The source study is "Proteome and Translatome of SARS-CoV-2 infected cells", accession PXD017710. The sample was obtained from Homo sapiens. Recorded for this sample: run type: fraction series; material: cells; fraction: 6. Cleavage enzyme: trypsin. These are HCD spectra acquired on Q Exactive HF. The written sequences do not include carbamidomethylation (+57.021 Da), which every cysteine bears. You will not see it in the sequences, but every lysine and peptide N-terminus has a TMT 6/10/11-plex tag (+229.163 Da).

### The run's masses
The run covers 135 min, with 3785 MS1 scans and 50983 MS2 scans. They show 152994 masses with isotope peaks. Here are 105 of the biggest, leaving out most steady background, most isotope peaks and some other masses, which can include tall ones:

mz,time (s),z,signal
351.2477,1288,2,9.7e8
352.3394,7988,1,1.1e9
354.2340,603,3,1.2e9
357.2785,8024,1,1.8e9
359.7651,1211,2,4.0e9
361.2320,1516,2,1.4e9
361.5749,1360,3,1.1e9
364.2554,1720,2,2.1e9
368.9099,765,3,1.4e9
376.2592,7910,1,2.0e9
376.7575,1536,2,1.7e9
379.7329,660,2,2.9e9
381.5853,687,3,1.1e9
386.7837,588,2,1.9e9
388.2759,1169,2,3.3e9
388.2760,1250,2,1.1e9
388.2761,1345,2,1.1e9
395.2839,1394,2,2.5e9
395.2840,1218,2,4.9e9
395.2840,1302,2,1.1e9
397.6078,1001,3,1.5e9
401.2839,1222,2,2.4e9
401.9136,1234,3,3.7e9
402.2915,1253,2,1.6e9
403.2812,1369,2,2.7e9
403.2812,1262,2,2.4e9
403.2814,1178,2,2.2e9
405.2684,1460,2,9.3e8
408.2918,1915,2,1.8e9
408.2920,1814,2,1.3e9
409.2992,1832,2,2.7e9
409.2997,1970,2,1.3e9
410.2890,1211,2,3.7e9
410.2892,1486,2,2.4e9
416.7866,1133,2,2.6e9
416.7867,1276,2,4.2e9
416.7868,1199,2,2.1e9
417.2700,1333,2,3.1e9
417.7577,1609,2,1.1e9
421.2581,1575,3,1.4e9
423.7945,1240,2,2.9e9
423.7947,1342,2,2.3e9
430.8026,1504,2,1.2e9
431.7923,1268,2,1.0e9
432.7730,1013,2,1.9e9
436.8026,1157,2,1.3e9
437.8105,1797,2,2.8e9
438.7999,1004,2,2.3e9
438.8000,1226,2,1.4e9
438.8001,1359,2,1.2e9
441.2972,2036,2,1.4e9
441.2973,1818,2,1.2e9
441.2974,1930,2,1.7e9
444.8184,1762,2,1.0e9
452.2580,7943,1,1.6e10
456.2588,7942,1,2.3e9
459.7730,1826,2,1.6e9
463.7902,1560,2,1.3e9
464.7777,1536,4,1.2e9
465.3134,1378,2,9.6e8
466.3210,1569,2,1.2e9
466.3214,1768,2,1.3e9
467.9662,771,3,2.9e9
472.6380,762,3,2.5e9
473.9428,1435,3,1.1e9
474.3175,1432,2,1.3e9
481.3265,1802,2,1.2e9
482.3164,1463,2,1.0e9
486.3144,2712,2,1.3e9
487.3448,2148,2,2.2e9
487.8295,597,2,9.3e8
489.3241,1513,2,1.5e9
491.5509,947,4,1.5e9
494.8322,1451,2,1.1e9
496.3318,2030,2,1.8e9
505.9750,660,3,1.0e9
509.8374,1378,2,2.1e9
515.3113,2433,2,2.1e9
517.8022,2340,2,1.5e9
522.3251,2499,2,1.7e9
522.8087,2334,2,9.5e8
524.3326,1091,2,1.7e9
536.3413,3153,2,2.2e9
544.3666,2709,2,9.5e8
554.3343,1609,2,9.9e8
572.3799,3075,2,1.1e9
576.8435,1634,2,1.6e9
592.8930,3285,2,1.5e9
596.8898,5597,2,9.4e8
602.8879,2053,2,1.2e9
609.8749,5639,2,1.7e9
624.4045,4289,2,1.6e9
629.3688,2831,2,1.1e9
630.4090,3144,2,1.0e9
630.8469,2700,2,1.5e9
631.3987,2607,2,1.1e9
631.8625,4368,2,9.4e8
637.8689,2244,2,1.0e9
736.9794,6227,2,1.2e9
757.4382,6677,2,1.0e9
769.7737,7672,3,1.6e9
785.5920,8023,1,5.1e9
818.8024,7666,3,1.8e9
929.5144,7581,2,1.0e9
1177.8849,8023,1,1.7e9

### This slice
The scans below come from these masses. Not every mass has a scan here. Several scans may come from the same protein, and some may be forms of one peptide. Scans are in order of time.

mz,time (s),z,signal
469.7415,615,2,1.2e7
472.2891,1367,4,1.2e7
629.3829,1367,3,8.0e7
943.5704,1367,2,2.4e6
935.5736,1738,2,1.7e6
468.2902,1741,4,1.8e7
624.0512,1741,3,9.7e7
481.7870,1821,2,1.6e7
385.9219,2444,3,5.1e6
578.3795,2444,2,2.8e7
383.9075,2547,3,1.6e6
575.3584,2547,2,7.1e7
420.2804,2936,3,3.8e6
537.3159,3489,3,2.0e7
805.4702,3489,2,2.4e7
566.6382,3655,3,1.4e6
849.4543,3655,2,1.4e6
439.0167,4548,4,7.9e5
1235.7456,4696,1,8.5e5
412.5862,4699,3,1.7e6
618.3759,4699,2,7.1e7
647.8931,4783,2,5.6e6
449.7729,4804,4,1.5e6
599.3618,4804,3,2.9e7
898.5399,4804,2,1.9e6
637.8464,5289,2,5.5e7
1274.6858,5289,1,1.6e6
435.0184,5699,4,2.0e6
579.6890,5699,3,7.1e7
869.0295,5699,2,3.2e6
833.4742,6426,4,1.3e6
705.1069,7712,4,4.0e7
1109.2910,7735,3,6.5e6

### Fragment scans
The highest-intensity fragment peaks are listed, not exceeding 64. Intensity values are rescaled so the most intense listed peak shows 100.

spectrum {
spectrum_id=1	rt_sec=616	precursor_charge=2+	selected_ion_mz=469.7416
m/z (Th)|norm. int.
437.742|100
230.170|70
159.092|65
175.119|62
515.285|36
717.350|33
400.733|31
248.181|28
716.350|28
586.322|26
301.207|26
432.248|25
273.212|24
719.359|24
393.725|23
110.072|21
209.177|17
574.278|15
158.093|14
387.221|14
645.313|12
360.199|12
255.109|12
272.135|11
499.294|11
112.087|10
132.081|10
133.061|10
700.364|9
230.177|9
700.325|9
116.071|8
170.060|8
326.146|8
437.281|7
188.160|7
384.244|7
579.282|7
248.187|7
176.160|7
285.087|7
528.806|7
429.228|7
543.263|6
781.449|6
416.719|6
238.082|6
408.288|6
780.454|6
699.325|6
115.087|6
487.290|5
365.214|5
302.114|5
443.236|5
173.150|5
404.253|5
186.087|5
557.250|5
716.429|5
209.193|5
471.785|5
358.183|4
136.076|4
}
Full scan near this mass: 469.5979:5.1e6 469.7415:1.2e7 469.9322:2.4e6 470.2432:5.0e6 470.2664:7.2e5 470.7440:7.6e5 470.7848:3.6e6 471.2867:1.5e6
Fragment annotation: none made
Top candidate: no reliable match

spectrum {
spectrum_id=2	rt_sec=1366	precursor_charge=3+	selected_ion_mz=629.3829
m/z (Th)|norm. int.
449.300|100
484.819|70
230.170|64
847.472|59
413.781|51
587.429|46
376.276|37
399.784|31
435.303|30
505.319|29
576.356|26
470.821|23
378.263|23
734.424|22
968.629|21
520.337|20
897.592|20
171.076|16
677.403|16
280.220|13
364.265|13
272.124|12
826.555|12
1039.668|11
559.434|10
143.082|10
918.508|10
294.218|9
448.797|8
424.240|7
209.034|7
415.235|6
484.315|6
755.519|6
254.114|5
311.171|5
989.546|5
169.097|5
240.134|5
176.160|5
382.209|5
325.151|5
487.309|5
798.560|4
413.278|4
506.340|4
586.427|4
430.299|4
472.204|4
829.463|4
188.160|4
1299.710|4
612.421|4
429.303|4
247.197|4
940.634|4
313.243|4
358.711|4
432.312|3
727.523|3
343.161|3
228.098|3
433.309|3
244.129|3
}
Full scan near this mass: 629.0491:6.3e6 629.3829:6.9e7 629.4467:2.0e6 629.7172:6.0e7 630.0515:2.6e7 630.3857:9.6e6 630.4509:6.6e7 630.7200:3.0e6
Fragment annotation:
143.082 → internal-AA
169.097 → internal-PA
171.076 → internal-P[Oxidation]G
230.170 → intact tag
240.134 → internal-PAA
254.114 → internal-P[Oxidation]GT-H2O
272.124 → internal-P[Oxidation]GT
294.218 → b1++
311.171 → internal-PAAA
343.161 → internal-AP[Oxidation]GT
358.711 → y5-H2O++
376.276 → y1
378.263 → b3++
382.209 → internal-PAAAA
413.781 → b4++
415.235 → y6-H2O++
424.240 → y6++
449.300 → b5++
472.204 → internal-P[Oxidation]GTAE
484.819 → b6++
487.309 → y2-H2O
505.319 → y2
520.337 → b7++
559.434 → a1
576.356 → y3
587.429 → b1
677.403 → y4
727.523 → a3
734.424 → y5
755.519 → b3
798.560 → a4
826.555 → b4
829.463 → y6-H2O
847.472 → y6
897.592 → b5
918.508 → y7
940.634 → a6
968.629 → b6
989.546 → y8
1039.668 → b7
1299.710 → y12
Top candidate: KPAAAAAP[Oxidation]GTAEK
P(correct): 90%
Protein: Serpin H1 (SERPINH1, P50454)

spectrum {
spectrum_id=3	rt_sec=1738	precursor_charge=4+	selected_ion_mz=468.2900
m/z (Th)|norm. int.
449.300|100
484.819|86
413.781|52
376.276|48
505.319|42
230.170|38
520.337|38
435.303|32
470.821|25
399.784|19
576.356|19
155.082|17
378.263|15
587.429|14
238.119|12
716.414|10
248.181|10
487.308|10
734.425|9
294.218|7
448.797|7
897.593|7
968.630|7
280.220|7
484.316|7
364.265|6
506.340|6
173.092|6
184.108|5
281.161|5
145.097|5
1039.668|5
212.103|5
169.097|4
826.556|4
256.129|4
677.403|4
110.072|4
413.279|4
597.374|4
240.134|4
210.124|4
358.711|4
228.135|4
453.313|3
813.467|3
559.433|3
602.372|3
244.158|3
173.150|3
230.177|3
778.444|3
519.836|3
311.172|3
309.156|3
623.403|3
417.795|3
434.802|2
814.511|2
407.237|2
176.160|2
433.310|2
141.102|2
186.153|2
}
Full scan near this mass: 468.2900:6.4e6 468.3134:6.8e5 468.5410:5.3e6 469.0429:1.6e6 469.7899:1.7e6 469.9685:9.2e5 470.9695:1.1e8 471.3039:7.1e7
Relative to scan 2, the neutral mass is about 16.00 Da lighter. Shared peaks include that scan's b6++, b7, b7++, y1, y2, y3, y4 and y5.
Fragment annotation:
141.102 → internal-PA-CO
145.097 → internal-TA-CO
155.082 → internal-PG
169.097 → internal-PA
173.092 → internal-TA
230.170 → intact tag
238.119 → internal-PGT-H2O
240.134 → internal-PAA
244.158 → y2-H2O++
256.129 → internal-PGT
294.218 → b1++
311.172 → internal-PAAA
358.711 → y5-H2O++
376.276 → y1
378.263 → b3++
407.237 → y6-H2O++
413.781 → b4++
449.300 → b5++
484.819 → b6++
487.308 → y2-H2O
505.319 → y2
520.337 → b7++
559.433 → a1
576.356 → y3
587.429 → b1
597.374 → b9++
677.403 → y4
716.414 → y5-H2O
734.425 → y5
813.467 → y6-H2O
826.556 → b4
897.593 → b5
968.630 → b6
1039.668 → b7
Top candidate: KPAAAAAPGTAEK
P(correct): 99%
Protein: Serpin H1 (SERPINH1, P50454)

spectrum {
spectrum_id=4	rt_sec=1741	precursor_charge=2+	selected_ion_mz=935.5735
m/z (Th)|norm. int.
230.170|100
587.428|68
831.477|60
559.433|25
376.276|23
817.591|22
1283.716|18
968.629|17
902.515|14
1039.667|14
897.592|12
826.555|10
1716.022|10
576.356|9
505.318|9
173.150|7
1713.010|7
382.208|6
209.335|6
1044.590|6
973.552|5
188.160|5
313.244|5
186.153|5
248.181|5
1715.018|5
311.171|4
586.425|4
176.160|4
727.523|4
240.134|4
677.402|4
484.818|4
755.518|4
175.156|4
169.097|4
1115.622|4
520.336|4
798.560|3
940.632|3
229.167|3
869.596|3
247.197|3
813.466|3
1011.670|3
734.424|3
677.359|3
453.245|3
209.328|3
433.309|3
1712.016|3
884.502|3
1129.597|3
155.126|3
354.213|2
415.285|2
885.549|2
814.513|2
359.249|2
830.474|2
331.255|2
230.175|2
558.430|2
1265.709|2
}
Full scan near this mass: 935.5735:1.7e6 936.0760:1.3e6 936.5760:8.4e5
The same neutral mass as scan 3, at another charge and at about the same time. The peaks in common include scan 3's b6++, b7, b7++, y1, y2, y3, y4 and y5.
Fragment annotation:
169.097 → internal-PA
230.170 → intact tag
240.134 → internal-PAA
311.171 → internal-PAAA
359.249 → y1-NH3
376.276 → y1
382.208 → internal-PAAAA
453.245 → internal-PAAAAA
484.818 → b6++
505.318 → y2
520.336 → b7++
559.433 → a1
576.356 → y3
587.428 → b1
677.402 → y4
727.523 → a3
734.424 → y5
755.518 → b3
798.560 → a4
813.466 → y6-H2O
826.555 → b4
831.477 → y6
869.596 → a5
884.502 → y7-H2O
897.592 → b5
902.515 → y7
940.632 → a6
968.629 → b6
973.552 → y8
1011.670 → a7
1039.667 → b7
1044.590 → y9
1115.622 → y10
1265.709 → y12-H2O
1283.716 → y12
Top candidate: KPAAAAAPGTAEK
P(correct): 99%
Protein: Serpin H1 (SERPINH1, P50454)

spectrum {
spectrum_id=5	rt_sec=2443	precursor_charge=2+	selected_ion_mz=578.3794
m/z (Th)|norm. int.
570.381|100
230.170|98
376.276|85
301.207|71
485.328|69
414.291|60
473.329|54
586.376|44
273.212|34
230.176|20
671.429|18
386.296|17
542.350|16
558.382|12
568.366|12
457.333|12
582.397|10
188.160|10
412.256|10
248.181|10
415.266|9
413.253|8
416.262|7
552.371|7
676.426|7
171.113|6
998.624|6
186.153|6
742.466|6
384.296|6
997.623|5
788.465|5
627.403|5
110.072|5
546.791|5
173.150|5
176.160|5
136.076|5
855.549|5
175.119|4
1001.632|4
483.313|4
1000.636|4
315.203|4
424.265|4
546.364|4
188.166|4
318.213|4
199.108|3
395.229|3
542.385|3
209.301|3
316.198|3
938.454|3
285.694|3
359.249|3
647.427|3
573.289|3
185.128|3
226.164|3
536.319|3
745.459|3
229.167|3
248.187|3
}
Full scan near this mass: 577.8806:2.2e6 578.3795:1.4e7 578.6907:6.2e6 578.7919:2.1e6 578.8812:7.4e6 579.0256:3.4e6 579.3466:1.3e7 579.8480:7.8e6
Fragment annotation:
171.113 → internal-TP-CO
185.128 → internal-LA
199.108 → internal-TP
230.170 → intact tag
273.212 → a1
301.207 → b1
359.249 → y1-NH3
376.276 → y1
386.296 → a2
414.291 → b2
457.333 → a3
473.329 → y2
485.328 → b3
552.371 → y3-H2O
558.382 → a4
568.366 → b4-H2O
570.381 → y3
586.376 → b4
671.429 → y4
742.466 → y5
855.549 → y6
Top candidate: ALATPPK
P(correct): 99%
Protein: Isoform 5 of PDZ and LIM domain protein 2 (PDLIM2, Q96JY6-5) (or a close relative)

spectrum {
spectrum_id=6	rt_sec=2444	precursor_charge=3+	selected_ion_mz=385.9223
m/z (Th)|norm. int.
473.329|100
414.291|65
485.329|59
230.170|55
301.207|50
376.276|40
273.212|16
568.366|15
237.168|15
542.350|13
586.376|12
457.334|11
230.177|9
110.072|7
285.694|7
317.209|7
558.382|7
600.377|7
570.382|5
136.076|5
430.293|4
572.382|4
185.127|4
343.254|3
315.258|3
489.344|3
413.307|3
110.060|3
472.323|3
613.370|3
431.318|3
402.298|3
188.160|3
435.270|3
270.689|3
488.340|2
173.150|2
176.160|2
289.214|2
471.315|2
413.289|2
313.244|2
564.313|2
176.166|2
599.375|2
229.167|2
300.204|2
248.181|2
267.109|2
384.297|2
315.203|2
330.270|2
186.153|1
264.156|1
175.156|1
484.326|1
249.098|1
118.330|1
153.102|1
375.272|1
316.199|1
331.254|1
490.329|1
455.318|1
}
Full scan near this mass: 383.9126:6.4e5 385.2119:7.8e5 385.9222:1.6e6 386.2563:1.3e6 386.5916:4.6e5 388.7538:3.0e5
Same neutral mass as scan 5, in a different charge state and at about the same time. Recurring here: scan 5's b1, b2, b3, b4, y1, y2 and y3.
Fragment annotation:
185.127 → internal-LA
230.170 → intact tag
237.168 → y2++
273.212 → a1
285.694 → y3++
301.207 → b1
376.276 → y1
414.291 → b2
455.318 → y2-H2O
457.334 → a3
473.329 → y2
485.329 → b3
558.382 → a4
568.366 → b4-H2O
570.382 → y3
586.376 → b4
Top candidate: ALATPPK
P(correct): 98%
Protein: Isoform 5 of PDZ and LIM domain protein 2 (PDLIM2, Q96JY6-5) (or a close relative)

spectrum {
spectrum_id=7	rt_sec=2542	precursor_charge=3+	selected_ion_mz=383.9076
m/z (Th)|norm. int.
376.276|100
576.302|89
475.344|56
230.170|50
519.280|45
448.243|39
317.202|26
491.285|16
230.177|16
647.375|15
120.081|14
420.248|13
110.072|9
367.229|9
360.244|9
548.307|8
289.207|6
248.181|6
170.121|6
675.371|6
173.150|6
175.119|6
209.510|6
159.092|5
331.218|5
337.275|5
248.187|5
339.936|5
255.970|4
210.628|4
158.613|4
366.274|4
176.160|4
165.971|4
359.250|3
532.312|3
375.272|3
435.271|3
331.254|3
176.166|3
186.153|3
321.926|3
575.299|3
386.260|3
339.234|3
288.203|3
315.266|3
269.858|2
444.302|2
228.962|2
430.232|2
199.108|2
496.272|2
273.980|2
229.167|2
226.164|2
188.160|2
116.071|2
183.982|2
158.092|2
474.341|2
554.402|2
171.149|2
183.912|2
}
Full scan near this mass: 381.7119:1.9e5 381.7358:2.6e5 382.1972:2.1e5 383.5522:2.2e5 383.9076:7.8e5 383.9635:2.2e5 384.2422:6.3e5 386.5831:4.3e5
Fragment annotation:
230.170 → intact tag
289.207 → a1
317.202 → b1
359.250 → y1-NH3
376.276 → y1
420.248 → a2
430.232 → b2-H2O
448.243 → b2
475.344 → y2
491.285 → a3
519.280 → b3
548.307 → a4
576.302 → b4
647.375 → a5
675.371 → b5
Top candidate: SMAGVVK
P(correct): 99%
Protein: Charged multivesicular body protein 1b (CHMP1B, Q7LBR1)

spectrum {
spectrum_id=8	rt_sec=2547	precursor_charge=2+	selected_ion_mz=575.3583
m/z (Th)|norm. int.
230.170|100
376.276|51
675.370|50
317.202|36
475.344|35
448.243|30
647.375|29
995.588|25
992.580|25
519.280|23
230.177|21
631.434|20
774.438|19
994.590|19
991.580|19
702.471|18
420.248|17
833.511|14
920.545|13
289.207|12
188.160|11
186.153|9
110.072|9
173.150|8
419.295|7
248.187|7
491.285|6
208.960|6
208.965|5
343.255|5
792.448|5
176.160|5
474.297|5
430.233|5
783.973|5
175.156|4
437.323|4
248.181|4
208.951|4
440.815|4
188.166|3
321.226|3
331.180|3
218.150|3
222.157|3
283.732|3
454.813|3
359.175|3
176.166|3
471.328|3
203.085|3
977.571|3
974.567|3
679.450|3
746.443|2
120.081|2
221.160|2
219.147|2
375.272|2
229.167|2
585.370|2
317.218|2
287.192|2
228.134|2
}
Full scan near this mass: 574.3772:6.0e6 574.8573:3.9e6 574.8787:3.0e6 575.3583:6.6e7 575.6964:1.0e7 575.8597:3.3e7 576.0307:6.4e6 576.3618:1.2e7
Same neutral mass as scan 7, in a different charge state and at about the same time. The peaks in common include scan 7's b1, b2, b3, b5, y1 and y2.
Fragment annotation:
203.085 → internal-MA
228.134 → internal-AGV
230.170 → intact tag
289.207 → a1
317.202 → b1
359.175 → internal-MAGV
376.276 → y1
420.248 → a2
430.233 → b2-H2O
448.243 → b2
475.344 → y2
491.285 → a3
519.280 → b3
631.434 → y4
647.375 → a5
675.370 → b5
702.471 → y5
746.443 → a6
774.438 → b6
833.511 → y6
Top candidate: SMAGVVK
P(correct): 98%
Protein: Charged multivesicular body protein 1b (CHMP1B, Q7LBR1)

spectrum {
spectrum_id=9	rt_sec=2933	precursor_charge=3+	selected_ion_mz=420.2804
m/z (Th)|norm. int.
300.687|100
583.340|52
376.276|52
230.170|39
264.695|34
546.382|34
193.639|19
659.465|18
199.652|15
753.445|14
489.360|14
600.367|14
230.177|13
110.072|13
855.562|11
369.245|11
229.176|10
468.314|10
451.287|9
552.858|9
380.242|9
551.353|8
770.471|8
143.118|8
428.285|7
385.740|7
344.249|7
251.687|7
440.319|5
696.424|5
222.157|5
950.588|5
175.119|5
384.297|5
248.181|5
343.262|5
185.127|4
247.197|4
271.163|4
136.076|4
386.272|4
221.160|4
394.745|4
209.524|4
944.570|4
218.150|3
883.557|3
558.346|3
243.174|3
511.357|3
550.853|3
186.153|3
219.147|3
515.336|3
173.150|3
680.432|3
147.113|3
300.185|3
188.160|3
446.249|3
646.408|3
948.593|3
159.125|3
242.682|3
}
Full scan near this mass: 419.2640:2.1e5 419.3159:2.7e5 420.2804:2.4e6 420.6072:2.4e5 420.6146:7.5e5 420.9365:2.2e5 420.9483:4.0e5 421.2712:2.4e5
Fragment annotation:
193.639 → b1++
230.170 → intact tag
243.174 → b2++
300.687 → b3++
376.276 → y1
385.740 → b5++
386.272 → b1
468.314 → b2-NH3
489.360 → y2
546.382 → y3
583.340 → b3-NH3
600.367 → b3
659.465 → y4
696.424 → b4-NH3
753.445 → b5-NH3
770.471 → b5
855.562 → a6
883.557 → b6
Top candidate: RVDIGLK
P(correct): 99%
Protein: TBC1 domain family member 9B (TBC1D9B, Q66K14)

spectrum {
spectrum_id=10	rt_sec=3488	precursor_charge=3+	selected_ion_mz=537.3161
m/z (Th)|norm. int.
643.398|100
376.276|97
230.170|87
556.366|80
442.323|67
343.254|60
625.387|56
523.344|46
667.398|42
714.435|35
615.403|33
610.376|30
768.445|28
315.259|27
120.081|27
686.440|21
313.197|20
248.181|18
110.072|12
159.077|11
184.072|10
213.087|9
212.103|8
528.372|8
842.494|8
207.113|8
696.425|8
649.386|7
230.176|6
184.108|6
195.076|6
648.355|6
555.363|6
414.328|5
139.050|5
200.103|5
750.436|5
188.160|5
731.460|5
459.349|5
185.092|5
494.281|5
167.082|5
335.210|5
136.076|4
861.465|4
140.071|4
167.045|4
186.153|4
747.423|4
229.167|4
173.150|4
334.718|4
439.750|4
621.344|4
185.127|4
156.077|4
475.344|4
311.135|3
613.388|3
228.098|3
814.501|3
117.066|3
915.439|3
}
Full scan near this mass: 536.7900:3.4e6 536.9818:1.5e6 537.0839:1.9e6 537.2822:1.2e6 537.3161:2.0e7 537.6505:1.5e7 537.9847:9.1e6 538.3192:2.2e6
Fragment annotation:
120.081 → immonium F
159.077 → internal-SA
200.103 → internal-AQ
230.170 → intact tag
315.259 → a1
343.254 → b1
376.276 → y1
414.328 → a2
439.750 → y6-H2O++
442.323 → b2
523.344 → y2
528.372 → a3
556.366 → b3
610.376 → y3
615.403 → a4
625.387 → b4-H2O
643.398 → b4
649.386 → y4-H2O
667.398 → y4
686.440 → a5
696.425 → b5-H2O
714.435 → b5
750.436 → y5-H2O
768.445 → y5
814.501 → a6
842.494 → b6
Top candidate: IVNSAQTGSFK
P(correct): 99%
Protein: ATP synthase F(0) complex subunit g, mitochondrial (ATP5MG, O75964)

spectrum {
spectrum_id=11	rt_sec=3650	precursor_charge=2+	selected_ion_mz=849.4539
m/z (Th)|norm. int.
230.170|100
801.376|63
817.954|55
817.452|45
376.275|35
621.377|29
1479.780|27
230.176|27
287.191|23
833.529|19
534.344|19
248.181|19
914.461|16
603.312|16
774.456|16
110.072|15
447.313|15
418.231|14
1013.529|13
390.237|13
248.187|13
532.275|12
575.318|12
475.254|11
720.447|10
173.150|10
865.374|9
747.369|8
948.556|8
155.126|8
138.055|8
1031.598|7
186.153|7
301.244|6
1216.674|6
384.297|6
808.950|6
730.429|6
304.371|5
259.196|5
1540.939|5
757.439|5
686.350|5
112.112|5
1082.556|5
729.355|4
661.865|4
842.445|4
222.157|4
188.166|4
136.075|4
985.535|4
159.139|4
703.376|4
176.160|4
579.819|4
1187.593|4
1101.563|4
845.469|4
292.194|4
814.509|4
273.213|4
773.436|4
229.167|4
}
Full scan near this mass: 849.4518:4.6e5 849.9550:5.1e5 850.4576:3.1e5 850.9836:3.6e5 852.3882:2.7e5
Fragment annotation:
230.170 → intact tag
259.196 → a1
287.191 → b1
376.275 → y1
390.237 → a2
418.231 → b2
447.313 → y2
475.254 → b3
532.275 → b4
534.344 → y3
575.318 → a5
603.312 → b5
621.377 → y4
686.350 → b6-CH4SO
720.447 → y5
801.376 → b7-CH4SO
817.452 → precursor-CH4SO++
817.954 → precursor-CH4SO++ 13C
833.529 → y6
865.374 → b7
914.461 → b8-CH4SO
948.556 → y7
1013.529 → b9-CH4SO
1031.598 → y8-CH4SO
1187.593 → b11-CH4SO
1216.674 → y11-CH4SO
Top candidate: GMGGAM[Oxidation]DLVSSAK
P(correct): 99%
Protein: Succinyl-CoA:3-ketoacid coenzyme A transferase 1, mitochondrial (OXCT1, P55809)

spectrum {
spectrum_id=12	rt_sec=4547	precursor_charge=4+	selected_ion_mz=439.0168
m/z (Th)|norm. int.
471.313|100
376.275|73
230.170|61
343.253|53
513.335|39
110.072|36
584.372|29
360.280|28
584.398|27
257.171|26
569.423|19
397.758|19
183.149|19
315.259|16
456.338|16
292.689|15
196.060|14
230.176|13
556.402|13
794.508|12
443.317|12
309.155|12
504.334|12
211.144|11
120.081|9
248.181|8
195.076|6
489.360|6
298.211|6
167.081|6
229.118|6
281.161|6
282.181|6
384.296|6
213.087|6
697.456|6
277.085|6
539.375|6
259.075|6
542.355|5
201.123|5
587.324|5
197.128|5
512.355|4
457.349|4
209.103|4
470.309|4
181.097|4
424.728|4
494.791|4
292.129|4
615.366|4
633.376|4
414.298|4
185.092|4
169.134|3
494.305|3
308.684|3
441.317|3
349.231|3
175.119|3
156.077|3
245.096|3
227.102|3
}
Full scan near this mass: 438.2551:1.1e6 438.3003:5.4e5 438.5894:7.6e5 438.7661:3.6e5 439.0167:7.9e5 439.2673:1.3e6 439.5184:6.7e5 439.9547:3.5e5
Fragment annotation:
110.072 → immonium H
183.149 → internal-PL-CO
201.123 → internal-VE-CO
209.103 → internal-AH
211.144 → internal-PL
229.118 → internal-VE
230.170 → intact tag
245.096 → internal-M[Oxidation]P
257.171 → y2++
259.075 → internal-EM[Oxidation]-H2O
277.085 → internal-EM[Oxidation]
282.181 → internal-PLA
292.689 → y3++
315.259 → a1
343.253 → b1
349.231 → y4++
376.275 → y1
397.758 → y5++
443.317 → a2
471.313 → b2
513.335 → y2
556.402 → a3
584.372 → y3
584.398 → b3
697.456 → y4
794.508 → y5
Top candidate: LQIVEM[Oxidation]PLAHK
P(correct): 99%
Protein: Serpin H1 (SERPINH1, P50454)

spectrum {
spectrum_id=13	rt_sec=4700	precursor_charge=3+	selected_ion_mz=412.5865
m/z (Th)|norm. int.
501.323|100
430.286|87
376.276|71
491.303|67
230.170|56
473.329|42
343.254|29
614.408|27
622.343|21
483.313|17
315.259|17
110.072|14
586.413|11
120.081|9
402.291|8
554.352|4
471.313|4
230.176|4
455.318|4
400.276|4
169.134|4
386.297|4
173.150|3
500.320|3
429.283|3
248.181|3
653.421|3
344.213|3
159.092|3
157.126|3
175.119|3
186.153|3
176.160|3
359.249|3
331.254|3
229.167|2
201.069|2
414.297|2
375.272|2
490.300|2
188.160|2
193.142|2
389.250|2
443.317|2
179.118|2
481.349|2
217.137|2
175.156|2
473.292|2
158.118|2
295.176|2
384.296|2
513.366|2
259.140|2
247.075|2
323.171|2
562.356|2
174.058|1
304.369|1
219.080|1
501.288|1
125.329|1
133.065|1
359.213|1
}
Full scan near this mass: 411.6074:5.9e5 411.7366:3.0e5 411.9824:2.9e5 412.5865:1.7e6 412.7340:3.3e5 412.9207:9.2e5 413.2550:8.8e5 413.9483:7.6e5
Fragment annotation:
219.080 → internal-MD-CO
230.170 → intact tag
247.075 → internal-MD
315.259 → a1
343.254 → b1
359.213 → y4-H2O++
359.249 → y1-NH3
376.276 → y1
402.291 → a2
430.286 → b2
473.292 → y2-H2O
473.329 → a3
483.313 → b3-H2O
491.303 → y2
501.323 → b3
586.413 → a4
614.408 → b4
622.343 → y3
Top candidate: ISALMDK
P(correct): 99%
Protein: Charged multivesicular body protein 1b (CHMP1B, Q7LBR1)

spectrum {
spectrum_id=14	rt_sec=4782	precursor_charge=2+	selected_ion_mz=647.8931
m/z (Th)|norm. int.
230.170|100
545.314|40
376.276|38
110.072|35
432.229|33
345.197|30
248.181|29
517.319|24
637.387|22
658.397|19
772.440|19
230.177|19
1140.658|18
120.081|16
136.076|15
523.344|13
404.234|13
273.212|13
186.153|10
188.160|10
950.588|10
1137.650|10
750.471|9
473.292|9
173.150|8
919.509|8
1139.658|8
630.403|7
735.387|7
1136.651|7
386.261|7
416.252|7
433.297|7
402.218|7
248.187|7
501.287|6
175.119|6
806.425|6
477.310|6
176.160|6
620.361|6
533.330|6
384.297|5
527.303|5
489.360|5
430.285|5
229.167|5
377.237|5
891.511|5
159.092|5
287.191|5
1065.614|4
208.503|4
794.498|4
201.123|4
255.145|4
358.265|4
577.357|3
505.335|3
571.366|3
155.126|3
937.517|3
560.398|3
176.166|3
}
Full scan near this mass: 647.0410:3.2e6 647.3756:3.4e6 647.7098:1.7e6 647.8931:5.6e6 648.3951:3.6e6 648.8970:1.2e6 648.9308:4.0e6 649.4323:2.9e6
Fragment annotation:
120.081 → immonium F
230.170 → intact tag
345.197 → b1
358.265 → y1-H2O
376.276 → y1
404.234 → a2
432.229 → b2
505.335 → y2-H2O
517.319 → a3
523.344 → y2
527.303 → b3-H2O
545.314 → b3
620.361 → y3-NH3
630.403 → a4
637.387 → y3
658.397 → b4
750.471 → y4
772.440 → b5
891.511 → a6
919.509 → b6
950.588 → y6
Top candidate: DSLINFK
P(correct): 99%
Protein: TBC1 domain family member 9B (TBC1D9B, Q66K14)

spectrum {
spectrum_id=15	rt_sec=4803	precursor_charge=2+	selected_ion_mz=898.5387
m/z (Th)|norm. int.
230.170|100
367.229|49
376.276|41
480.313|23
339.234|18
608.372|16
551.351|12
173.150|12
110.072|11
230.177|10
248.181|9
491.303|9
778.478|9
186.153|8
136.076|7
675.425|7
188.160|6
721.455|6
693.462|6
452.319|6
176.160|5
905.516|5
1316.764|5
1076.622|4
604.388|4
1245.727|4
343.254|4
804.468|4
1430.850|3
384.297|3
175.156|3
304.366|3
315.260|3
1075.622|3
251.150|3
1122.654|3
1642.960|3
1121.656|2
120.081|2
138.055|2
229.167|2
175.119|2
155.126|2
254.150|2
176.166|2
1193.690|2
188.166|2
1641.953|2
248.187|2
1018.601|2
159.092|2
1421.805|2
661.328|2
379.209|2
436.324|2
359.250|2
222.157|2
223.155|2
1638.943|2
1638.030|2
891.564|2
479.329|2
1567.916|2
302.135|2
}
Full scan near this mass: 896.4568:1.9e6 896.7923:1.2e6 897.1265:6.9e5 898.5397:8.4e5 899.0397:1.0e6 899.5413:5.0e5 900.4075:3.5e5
Fragment annotation:
110.072 → immonium H
230.170 → intact tag
302.135 → internal-TEA
339.234 → a1
359.250 → y1-NH3
367.229 → b1
376.276 → y1
452.319 → a2
480.313 → b2
491.303 → y2
551.351 → b3
604.388 → y3
608.372 → b4
675.425 → y4
693.462 → a5
721.455 → b5
778.478 → b6
804.468 → y5
891.564 → b7
905.516 → y6
1018.601 → y7
1075.622 → y8
1121.656 → b9
1122.654 → b9 13C
1245.727 → y10
1316.764 → y11
Top candidate: HLAGLGLTEAIDK
P(correct): 99%
Protein: Serpin H1 (SERPINH1, P50454)

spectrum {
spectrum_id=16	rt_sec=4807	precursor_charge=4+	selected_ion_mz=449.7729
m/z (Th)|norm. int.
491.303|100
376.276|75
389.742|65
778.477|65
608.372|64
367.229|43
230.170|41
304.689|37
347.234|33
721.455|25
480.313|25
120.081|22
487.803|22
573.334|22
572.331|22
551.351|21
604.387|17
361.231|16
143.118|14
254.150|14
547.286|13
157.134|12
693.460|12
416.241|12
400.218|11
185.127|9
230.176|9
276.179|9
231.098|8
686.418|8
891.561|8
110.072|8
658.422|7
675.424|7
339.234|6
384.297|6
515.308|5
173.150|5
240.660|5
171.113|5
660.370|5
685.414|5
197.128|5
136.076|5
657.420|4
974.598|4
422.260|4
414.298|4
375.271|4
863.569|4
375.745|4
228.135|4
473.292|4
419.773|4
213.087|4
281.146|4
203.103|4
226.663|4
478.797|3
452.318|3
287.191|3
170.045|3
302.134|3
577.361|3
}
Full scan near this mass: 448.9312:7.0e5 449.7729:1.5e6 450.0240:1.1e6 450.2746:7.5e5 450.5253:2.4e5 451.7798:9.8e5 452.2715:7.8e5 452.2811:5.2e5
The same neutral mass as scan 15, at another charge and at about the same time. The peaks in common include scan 15's b4, b5, b6, b7, y1, y2, y3 and y4.
Fragment annotation:
110.072 → immonium H
143.118 → internal-GL-CO
157.134 → internal-LA-CO
171.113 → internal-GL
185.127 → internal-LA
203.103 → internal-TE-CO
213.087 → internal-TE-H2O
228.135 → internal-GLG
230.170 → intact tag
231.098 → internal-TE
240.660 → b2++
276.179 → b3++
302.134 → internal-TEA
304.689 → b4++
339.234 → a1
361.231 → b5++
367.229 → b1
376.276 → y1
389.742 → b6++
452.318 → a2
473.292 → y2-H2O
480.313 → b2
487.803 → b8-H2O++
491.303 → y2
551.351 → b3
604.387 → y3
608.372 → b4
675.424 → y4
693.460 → a5
721.455 → b5
778.477 → b6
863.569 → a7
891.561 → b7
974.598 → b8-H2O
Top candidate: HLAGLGLTEAIDK
P(correct): 99%
Protein: Serpin H1 (SERPINH1, P50454)

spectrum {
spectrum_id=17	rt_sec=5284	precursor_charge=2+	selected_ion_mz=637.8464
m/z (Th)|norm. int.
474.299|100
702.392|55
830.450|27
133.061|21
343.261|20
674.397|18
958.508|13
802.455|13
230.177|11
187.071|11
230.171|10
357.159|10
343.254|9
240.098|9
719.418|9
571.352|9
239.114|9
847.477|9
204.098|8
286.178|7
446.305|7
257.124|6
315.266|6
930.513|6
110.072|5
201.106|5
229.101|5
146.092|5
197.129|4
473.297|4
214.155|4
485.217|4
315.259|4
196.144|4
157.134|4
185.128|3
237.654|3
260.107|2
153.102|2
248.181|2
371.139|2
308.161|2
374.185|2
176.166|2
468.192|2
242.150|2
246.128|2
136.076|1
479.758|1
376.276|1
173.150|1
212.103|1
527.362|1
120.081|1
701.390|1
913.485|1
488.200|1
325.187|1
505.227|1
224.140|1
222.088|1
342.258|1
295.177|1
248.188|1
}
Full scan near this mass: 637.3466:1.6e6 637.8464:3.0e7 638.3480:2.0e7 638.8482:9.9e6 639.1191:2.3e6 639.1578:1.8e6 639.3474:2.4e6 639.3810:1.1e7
Fragment annotation:
133.061 → y1
157.134 → internal-IA-CO
185.128 → internal-IA
187.071 → y2-NH3
201.106 → internal-MP-CO
204.098 → y2
214.155 → internal-QI-CO
229.101 → internal-MP
230.171 → intact tag
242.150 → internal-QI
257.124 → internal-QQ
260.107 → internal-MQ
315.259 → a1
343.254 → b1
357.159 → internal-PMQ
446.305 → a2
474.299 → b2
485.217 → internal-PMQQ
488.200 → internal-MPMQ
571.352 → b3
674.397 → a4
702.392 → b4
802.455 → a5
830.450 → b5
930.513 → a6
958.508 → b6
Top candidate: LMPMQQIAN
P(correct): 99%
Protein: Succinyl-CoA:3-ketoacid coenzyme A transferase 1, mitochondrial (OXCT1, P55809)

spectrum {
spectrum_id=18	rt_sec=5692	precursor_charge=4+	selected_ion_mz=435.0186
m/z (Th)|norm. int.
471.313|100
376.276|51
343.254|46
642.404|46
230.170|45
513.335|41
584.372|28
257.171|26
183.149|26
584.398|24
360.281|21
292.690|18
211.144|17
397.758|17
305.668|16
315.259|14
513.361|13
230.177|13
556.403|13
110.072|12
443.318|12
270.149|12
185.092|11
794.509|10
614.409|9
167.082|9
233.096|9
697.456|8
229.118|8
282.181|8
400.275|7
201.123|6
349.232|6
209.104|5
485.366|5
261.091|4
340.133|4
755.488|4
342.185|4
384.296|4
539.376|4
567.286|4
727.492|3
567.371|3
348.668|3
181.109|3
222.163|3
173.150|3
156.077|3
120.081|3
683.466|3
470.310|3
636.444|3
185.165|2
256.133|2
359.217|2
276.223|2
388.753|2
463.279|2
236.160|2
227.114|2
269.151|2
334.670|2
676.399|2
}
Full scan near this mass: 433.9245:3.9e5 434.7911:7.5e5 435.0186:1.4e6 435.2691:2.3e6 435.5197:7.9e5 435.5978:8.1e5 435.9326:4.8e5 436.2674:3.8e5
Compared with scan 12, this peptide measures about 15.99 Da lighter. Recurring here: scan 12's y2, y2++, y3, y3++, y4, y4++, y5 and y5++.
Fragment annotation:
110.072 → immonium H
181.109 → internal-AH-CO
183.149 → internal-PL-CO
201.123 → internal-VE-CO
209.104 → internal-AH
211.144 → internal-PL
229.118 → internal-VE
230.170 → intact tag
233.096 → internal-EM-CO
257.171 → y2++
261.091 → internal-EM
282.181 → internal-PLA
292.690 → y3++
315.259 → a1
342.185 → internal-MPL
343.254 → b1
349.232 → y4++
376.276 → y1
397.758 → y5++
443.318 → a2
463.279 → y6++
471.313 → b2
513.335 → y2
556.403 → a3
567.371 → b3-NH3
584.372 → y3
584.398 → b3
683.466 → b4
697.456 → y4
794.509 → y5
Top candidate: LQIVEMPLAHK
P(correct): 99%
Protein: Serpin H1 (SERPINH1, P50454)

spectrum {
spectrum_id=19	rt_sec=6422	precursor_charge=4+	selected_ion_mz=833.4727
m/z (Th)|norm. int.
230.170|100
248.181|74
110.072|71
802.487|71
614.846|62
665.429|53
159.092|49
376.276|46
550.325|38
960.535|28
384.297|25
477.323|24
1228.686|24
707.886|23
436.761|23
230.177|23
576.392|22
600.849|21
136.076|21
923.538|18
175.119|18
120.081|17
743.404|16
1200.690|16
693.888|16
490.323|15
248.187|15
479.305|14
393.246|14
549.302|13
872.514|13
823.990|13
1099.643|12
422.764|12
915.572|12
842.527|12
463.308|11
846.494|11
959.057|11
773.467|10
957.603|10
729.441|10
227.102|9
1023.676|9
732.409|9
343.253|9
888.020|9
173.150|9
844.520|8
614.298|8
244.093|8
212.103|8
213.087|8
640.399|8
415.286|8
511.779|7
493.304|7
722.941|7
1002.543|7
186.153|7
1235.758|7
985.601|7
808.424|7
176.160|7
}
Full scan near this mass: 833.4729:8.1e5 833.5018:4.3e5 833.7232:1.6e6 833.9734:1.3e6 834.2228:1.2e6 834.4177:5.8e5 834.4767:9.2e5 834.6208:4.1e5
Fragment annotation:
159.092 → immonium W
227.102 → internal-PE
230.170 → intact tag
244.093 → internal-NE
376.276 → y1
393.246 → b5++
415.286 → internal-GK
436.761 → b6++
477.323 → y2
493.304 → b7++
550.325 → b8++
576.392 → y3
614.846 → b9++
640.399 → b4-NH3
665.429 → y8++
707.886 → b10++
722.941 → y9++
743.404 → b11++
773.467 → y10++
802.487 → y5
823.990 → y11++
844.520 → a6
872.514 → b6
888.020 → y12++
915.572 → y6
923.538 → y13++
957.603 → a7
959.057 → y14++
985.601 → b7
1099.643 → b8
1200.690 → a9
1228.686 → b9
Top candidate: RSALQSINEWAAQTTDGKLPEVTK
P(correct): 99%
Protein: Serpin H1 (SERPINH1, P50454)

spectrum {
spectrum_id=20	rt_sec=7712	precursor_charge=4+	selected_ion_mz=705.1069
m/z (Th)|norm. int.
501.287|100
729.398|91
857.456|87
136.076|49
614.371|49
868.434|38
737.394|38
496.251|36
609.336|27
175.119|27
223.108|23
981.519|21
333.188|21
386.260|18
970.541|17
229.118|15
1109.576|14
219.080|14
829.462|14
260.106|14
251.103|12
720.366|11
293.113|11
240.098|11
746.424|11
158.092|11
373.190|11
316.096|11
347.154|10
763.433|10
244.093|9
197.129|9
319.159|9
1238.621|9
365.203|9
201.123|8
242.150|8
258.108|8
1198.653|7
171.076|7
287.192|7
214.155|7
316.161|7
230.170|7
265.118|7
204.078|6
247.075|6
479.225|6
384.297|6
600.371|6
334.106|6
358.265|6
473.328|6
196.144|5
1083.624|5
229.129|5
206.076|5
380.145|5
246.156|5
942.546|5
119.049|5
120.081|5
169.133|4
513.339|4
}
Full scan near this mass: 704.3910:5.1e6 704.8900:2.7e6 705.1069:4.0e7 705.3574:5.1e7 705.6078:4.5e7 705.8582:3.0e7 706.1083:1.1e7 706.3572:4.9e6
Fragment annotation:
136.076 → immonium Y
158.092 → y1-NH3
175.119 → y1
201.123 → internal-DL-CO
214.155 → internal-QL-CO
219.080 → internal-MS
223.108 → internal-SY-CO
229.118 → internal-DL
229.129 → y2-NH3
230.170 → intact tag
240.098 → internal-EQ-H2O
242.150 → internal-QL
244.093 → internal-DQ
246.156 → y2
247.075 → internal-DM
251.103 → internal-SY
258.108 → internal-EQ
260.106 → internal-MQ
265.118 → internal-YE-CO
287.192 → b1
293.113 → internal-YE
316.096 → internal-DMS-H2O
316.161 → y3-NH3
333.188 → y3
334.106 → internal-DMS
358.265 → a2
373.190 → internal-QLM
380.145 → internal-SYE
386.260 → b2
479.225 → y4-NH3
496.251 → y4
501.287 → b3
609.336 → y5
614.371 → b4
720.366 → y6-NH3
729.398 → b5
737.394 → y6
829.462 → a6
857.456 → b6
868.434 → y7
942.546 → a7
970.541 → b7
981.519 → y8
1083.624 → b8
1109.576 → y9
1198.653 → b9
1238.621 → y10
Top candidate: GVDLDQLLDMSYEQLMQLYSAR
P(correct): 99%
Protein: Small ribosomal subunit protein uS19 (RPS15, P62841)

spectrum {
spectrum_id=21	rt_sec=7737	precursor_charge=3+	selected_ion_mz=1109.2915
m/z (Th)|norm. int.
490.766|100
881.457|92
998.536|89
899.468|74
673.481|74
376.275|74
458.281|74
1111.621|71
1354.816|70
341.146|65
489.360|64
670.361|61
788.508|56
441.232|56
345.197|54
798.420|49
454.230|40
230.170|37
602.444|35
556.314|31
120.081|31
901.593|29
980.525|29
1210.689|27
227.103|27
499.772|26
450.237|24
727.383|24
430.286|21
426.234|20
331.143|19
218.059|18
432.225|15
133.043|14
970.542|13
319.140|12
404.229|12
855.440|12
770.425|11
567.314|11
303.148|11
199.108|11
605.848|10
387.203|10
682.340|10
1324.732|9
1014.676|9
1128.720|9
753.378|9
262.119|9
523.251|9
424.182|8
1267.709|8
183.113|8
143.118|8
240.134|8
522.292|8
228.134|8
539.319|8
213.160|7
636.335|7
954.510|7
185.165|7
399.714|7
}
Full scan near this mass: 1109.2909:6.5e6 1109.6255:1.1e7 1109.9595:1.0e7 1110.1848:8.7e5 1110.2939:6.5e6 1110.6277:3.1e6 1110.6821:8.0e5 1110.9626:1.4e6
Fragment annotation:
120.081 → immonium F
133.043 → immonium C(cam)
185.165 → internal-VL-CO
199.108 → internal-PE-CO
213.160 → internal-VL
218.059 → internal-CG
227.103 → internal-PE
228.134 → internal-NL
230.170 → intact tag
262.119 → internal-GGF
319.140 → internal-GGFG
331.143 → internal-GLC
341.146 → internal-PEN
345.197 → b1
376.275 → y1
430.286 → a2
454.230 → internal-IPEN
458.281 → b2
489.360 → y2
567.314 → internal-PENLI
602.444 → y3
670.361 → b4
673.481 → y4
682.340 → internal-PENLID
727.383 → b5
770.425 → a6
788.508 → y5
798.420 → b6
881.457 → b7-H2O
899.468 → b7
901.593 → y6
970.542 → a8
980.525 → b8-H2O
998.536 → b8
1014.676 → y7
1111.621 → b9
1128.720 → y8
1210.689 → b10
1267.709 → b11
1324.732 → b12
1354.816 → y10
Top candidate: DIPDGATVLVGGFGLCGIPENLIDALLK
P(correct): 99%
Protein: Succinyl-CoA:3-ketoacid coenzyme A transferase 1, mitochondrial (OXCT1, P55809)

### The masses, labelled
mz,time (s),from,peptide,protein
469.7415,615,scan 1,unknown,-
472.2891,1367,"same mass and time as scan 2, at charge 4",KPAAAAAP[Oxidation]GTAEK,SERPINH1
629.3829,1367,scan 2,KPAAAAAP[Oxidation]GTAEK,SERPINH1
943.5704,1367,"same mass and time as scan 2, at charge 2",KPAAAAAP[Oxidation]GTAEK,SERPINH1
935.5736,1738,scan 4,KPAAAAAPGTAEK,SERPINH1
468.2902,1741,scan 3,KPAAAAAPGTAEK,SERPINH1
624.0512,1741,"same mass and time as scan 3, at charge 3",KPAAAAAPGTAEK,SERPINH1
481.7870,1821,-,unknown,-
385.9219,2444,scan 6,ALATPPK,PDLIM2 (or a close relative)
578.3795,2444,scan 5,ALATPPK,PDLIM2 (or a close relative)
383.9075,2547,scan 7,SMAGVVK,CHMP1B
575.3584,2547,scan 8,SMAGVVK,CHMP1B
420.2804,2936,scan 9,RVDIGLK,TBC1D9B
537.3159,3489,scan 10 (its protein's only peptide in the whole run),IVNSAQTGSFK,ATP5MG (rests on one peptide)
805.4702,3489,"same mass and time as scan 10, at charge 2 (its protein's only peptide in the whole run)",IVNSAQTGSFK,ATP5MG (rests on one peptide)
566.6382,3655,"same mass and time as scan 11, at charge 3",GMGGAM[Oxidation]DLVSSAK,OXCT1
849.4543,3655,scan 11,GMGGAM[Oxidation]DLVSSAK,OXCT1
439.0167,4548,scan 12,LQIVEM[Oxidation]PLAHK,SERPINH1
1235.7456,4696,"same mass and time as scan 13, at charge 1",ISALMDK,CHMP1B
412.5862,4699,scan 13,ISALMDK,CHMP1B
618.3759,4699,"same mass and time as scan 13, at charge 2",ISALMDK,CHMP1B
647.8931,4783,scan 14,DSLINFK,TBC1D9B
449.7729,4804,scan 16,HLAGLGLTEAIDK,SERPINH1
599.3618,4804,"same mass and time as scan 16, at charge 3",HLAGLGLTEAIDK,SERPINH1
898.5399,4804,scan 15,HLAGLGLTEAIDK,SERPINH1
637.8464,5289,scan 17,LMPMQQIAN,OXCT1
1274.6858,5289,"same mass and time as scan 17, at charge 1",LMPMQQIAN,OXCT1
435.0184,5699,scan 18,LQIVEMPLAHK,SERPINH1
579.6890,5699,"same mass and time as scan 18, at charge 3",LQIVEMPLAHK,SERPINH1
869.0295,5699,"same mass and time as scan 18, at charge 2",LQIVEMPLAHK,SERPINH1
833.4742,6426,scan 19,RSALQSINEWAAQTTDGKLPEVTK,SERPINH1
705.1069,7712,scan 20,GVDLDQLLDMSYEQLMQLYSAR,RPS15
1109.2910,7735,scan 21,DIPDGATVLVGGFGLCGIPENLIDALLK,OXCT1

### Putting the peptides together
- Scans 2, 3, 4, 12, 15, 16, 18 and 19: 4 peptides of Serpin H1 (SERPINH1, P50454). These scans cover residues 23-35, 167-190, 253-263 and 320-332 of its 418 residues.
- Scans 7, 8 and 13: 2 peptides of Charged multivesicular body protein 1b (CHMP1B, Q7LBR1). These scans cover residues 91-97 and 111-117 of its 199 residues.
- Scans 9 and 14: 2 peptides of TBC1 domain family member 9B (TBC1D9B, Q66K14). These scans cover residues 896-902 and 1220-1226 of its 1250 residues.
- Scans 11, 17 and 21: 3 peptides of Succinyl-CoA:3-ketoacid coenzyme A transferase 1, mitochondrial (OXCT1, P55809). These scans cover residues 52-79, 422-434 and 512-520 of its 520 residues.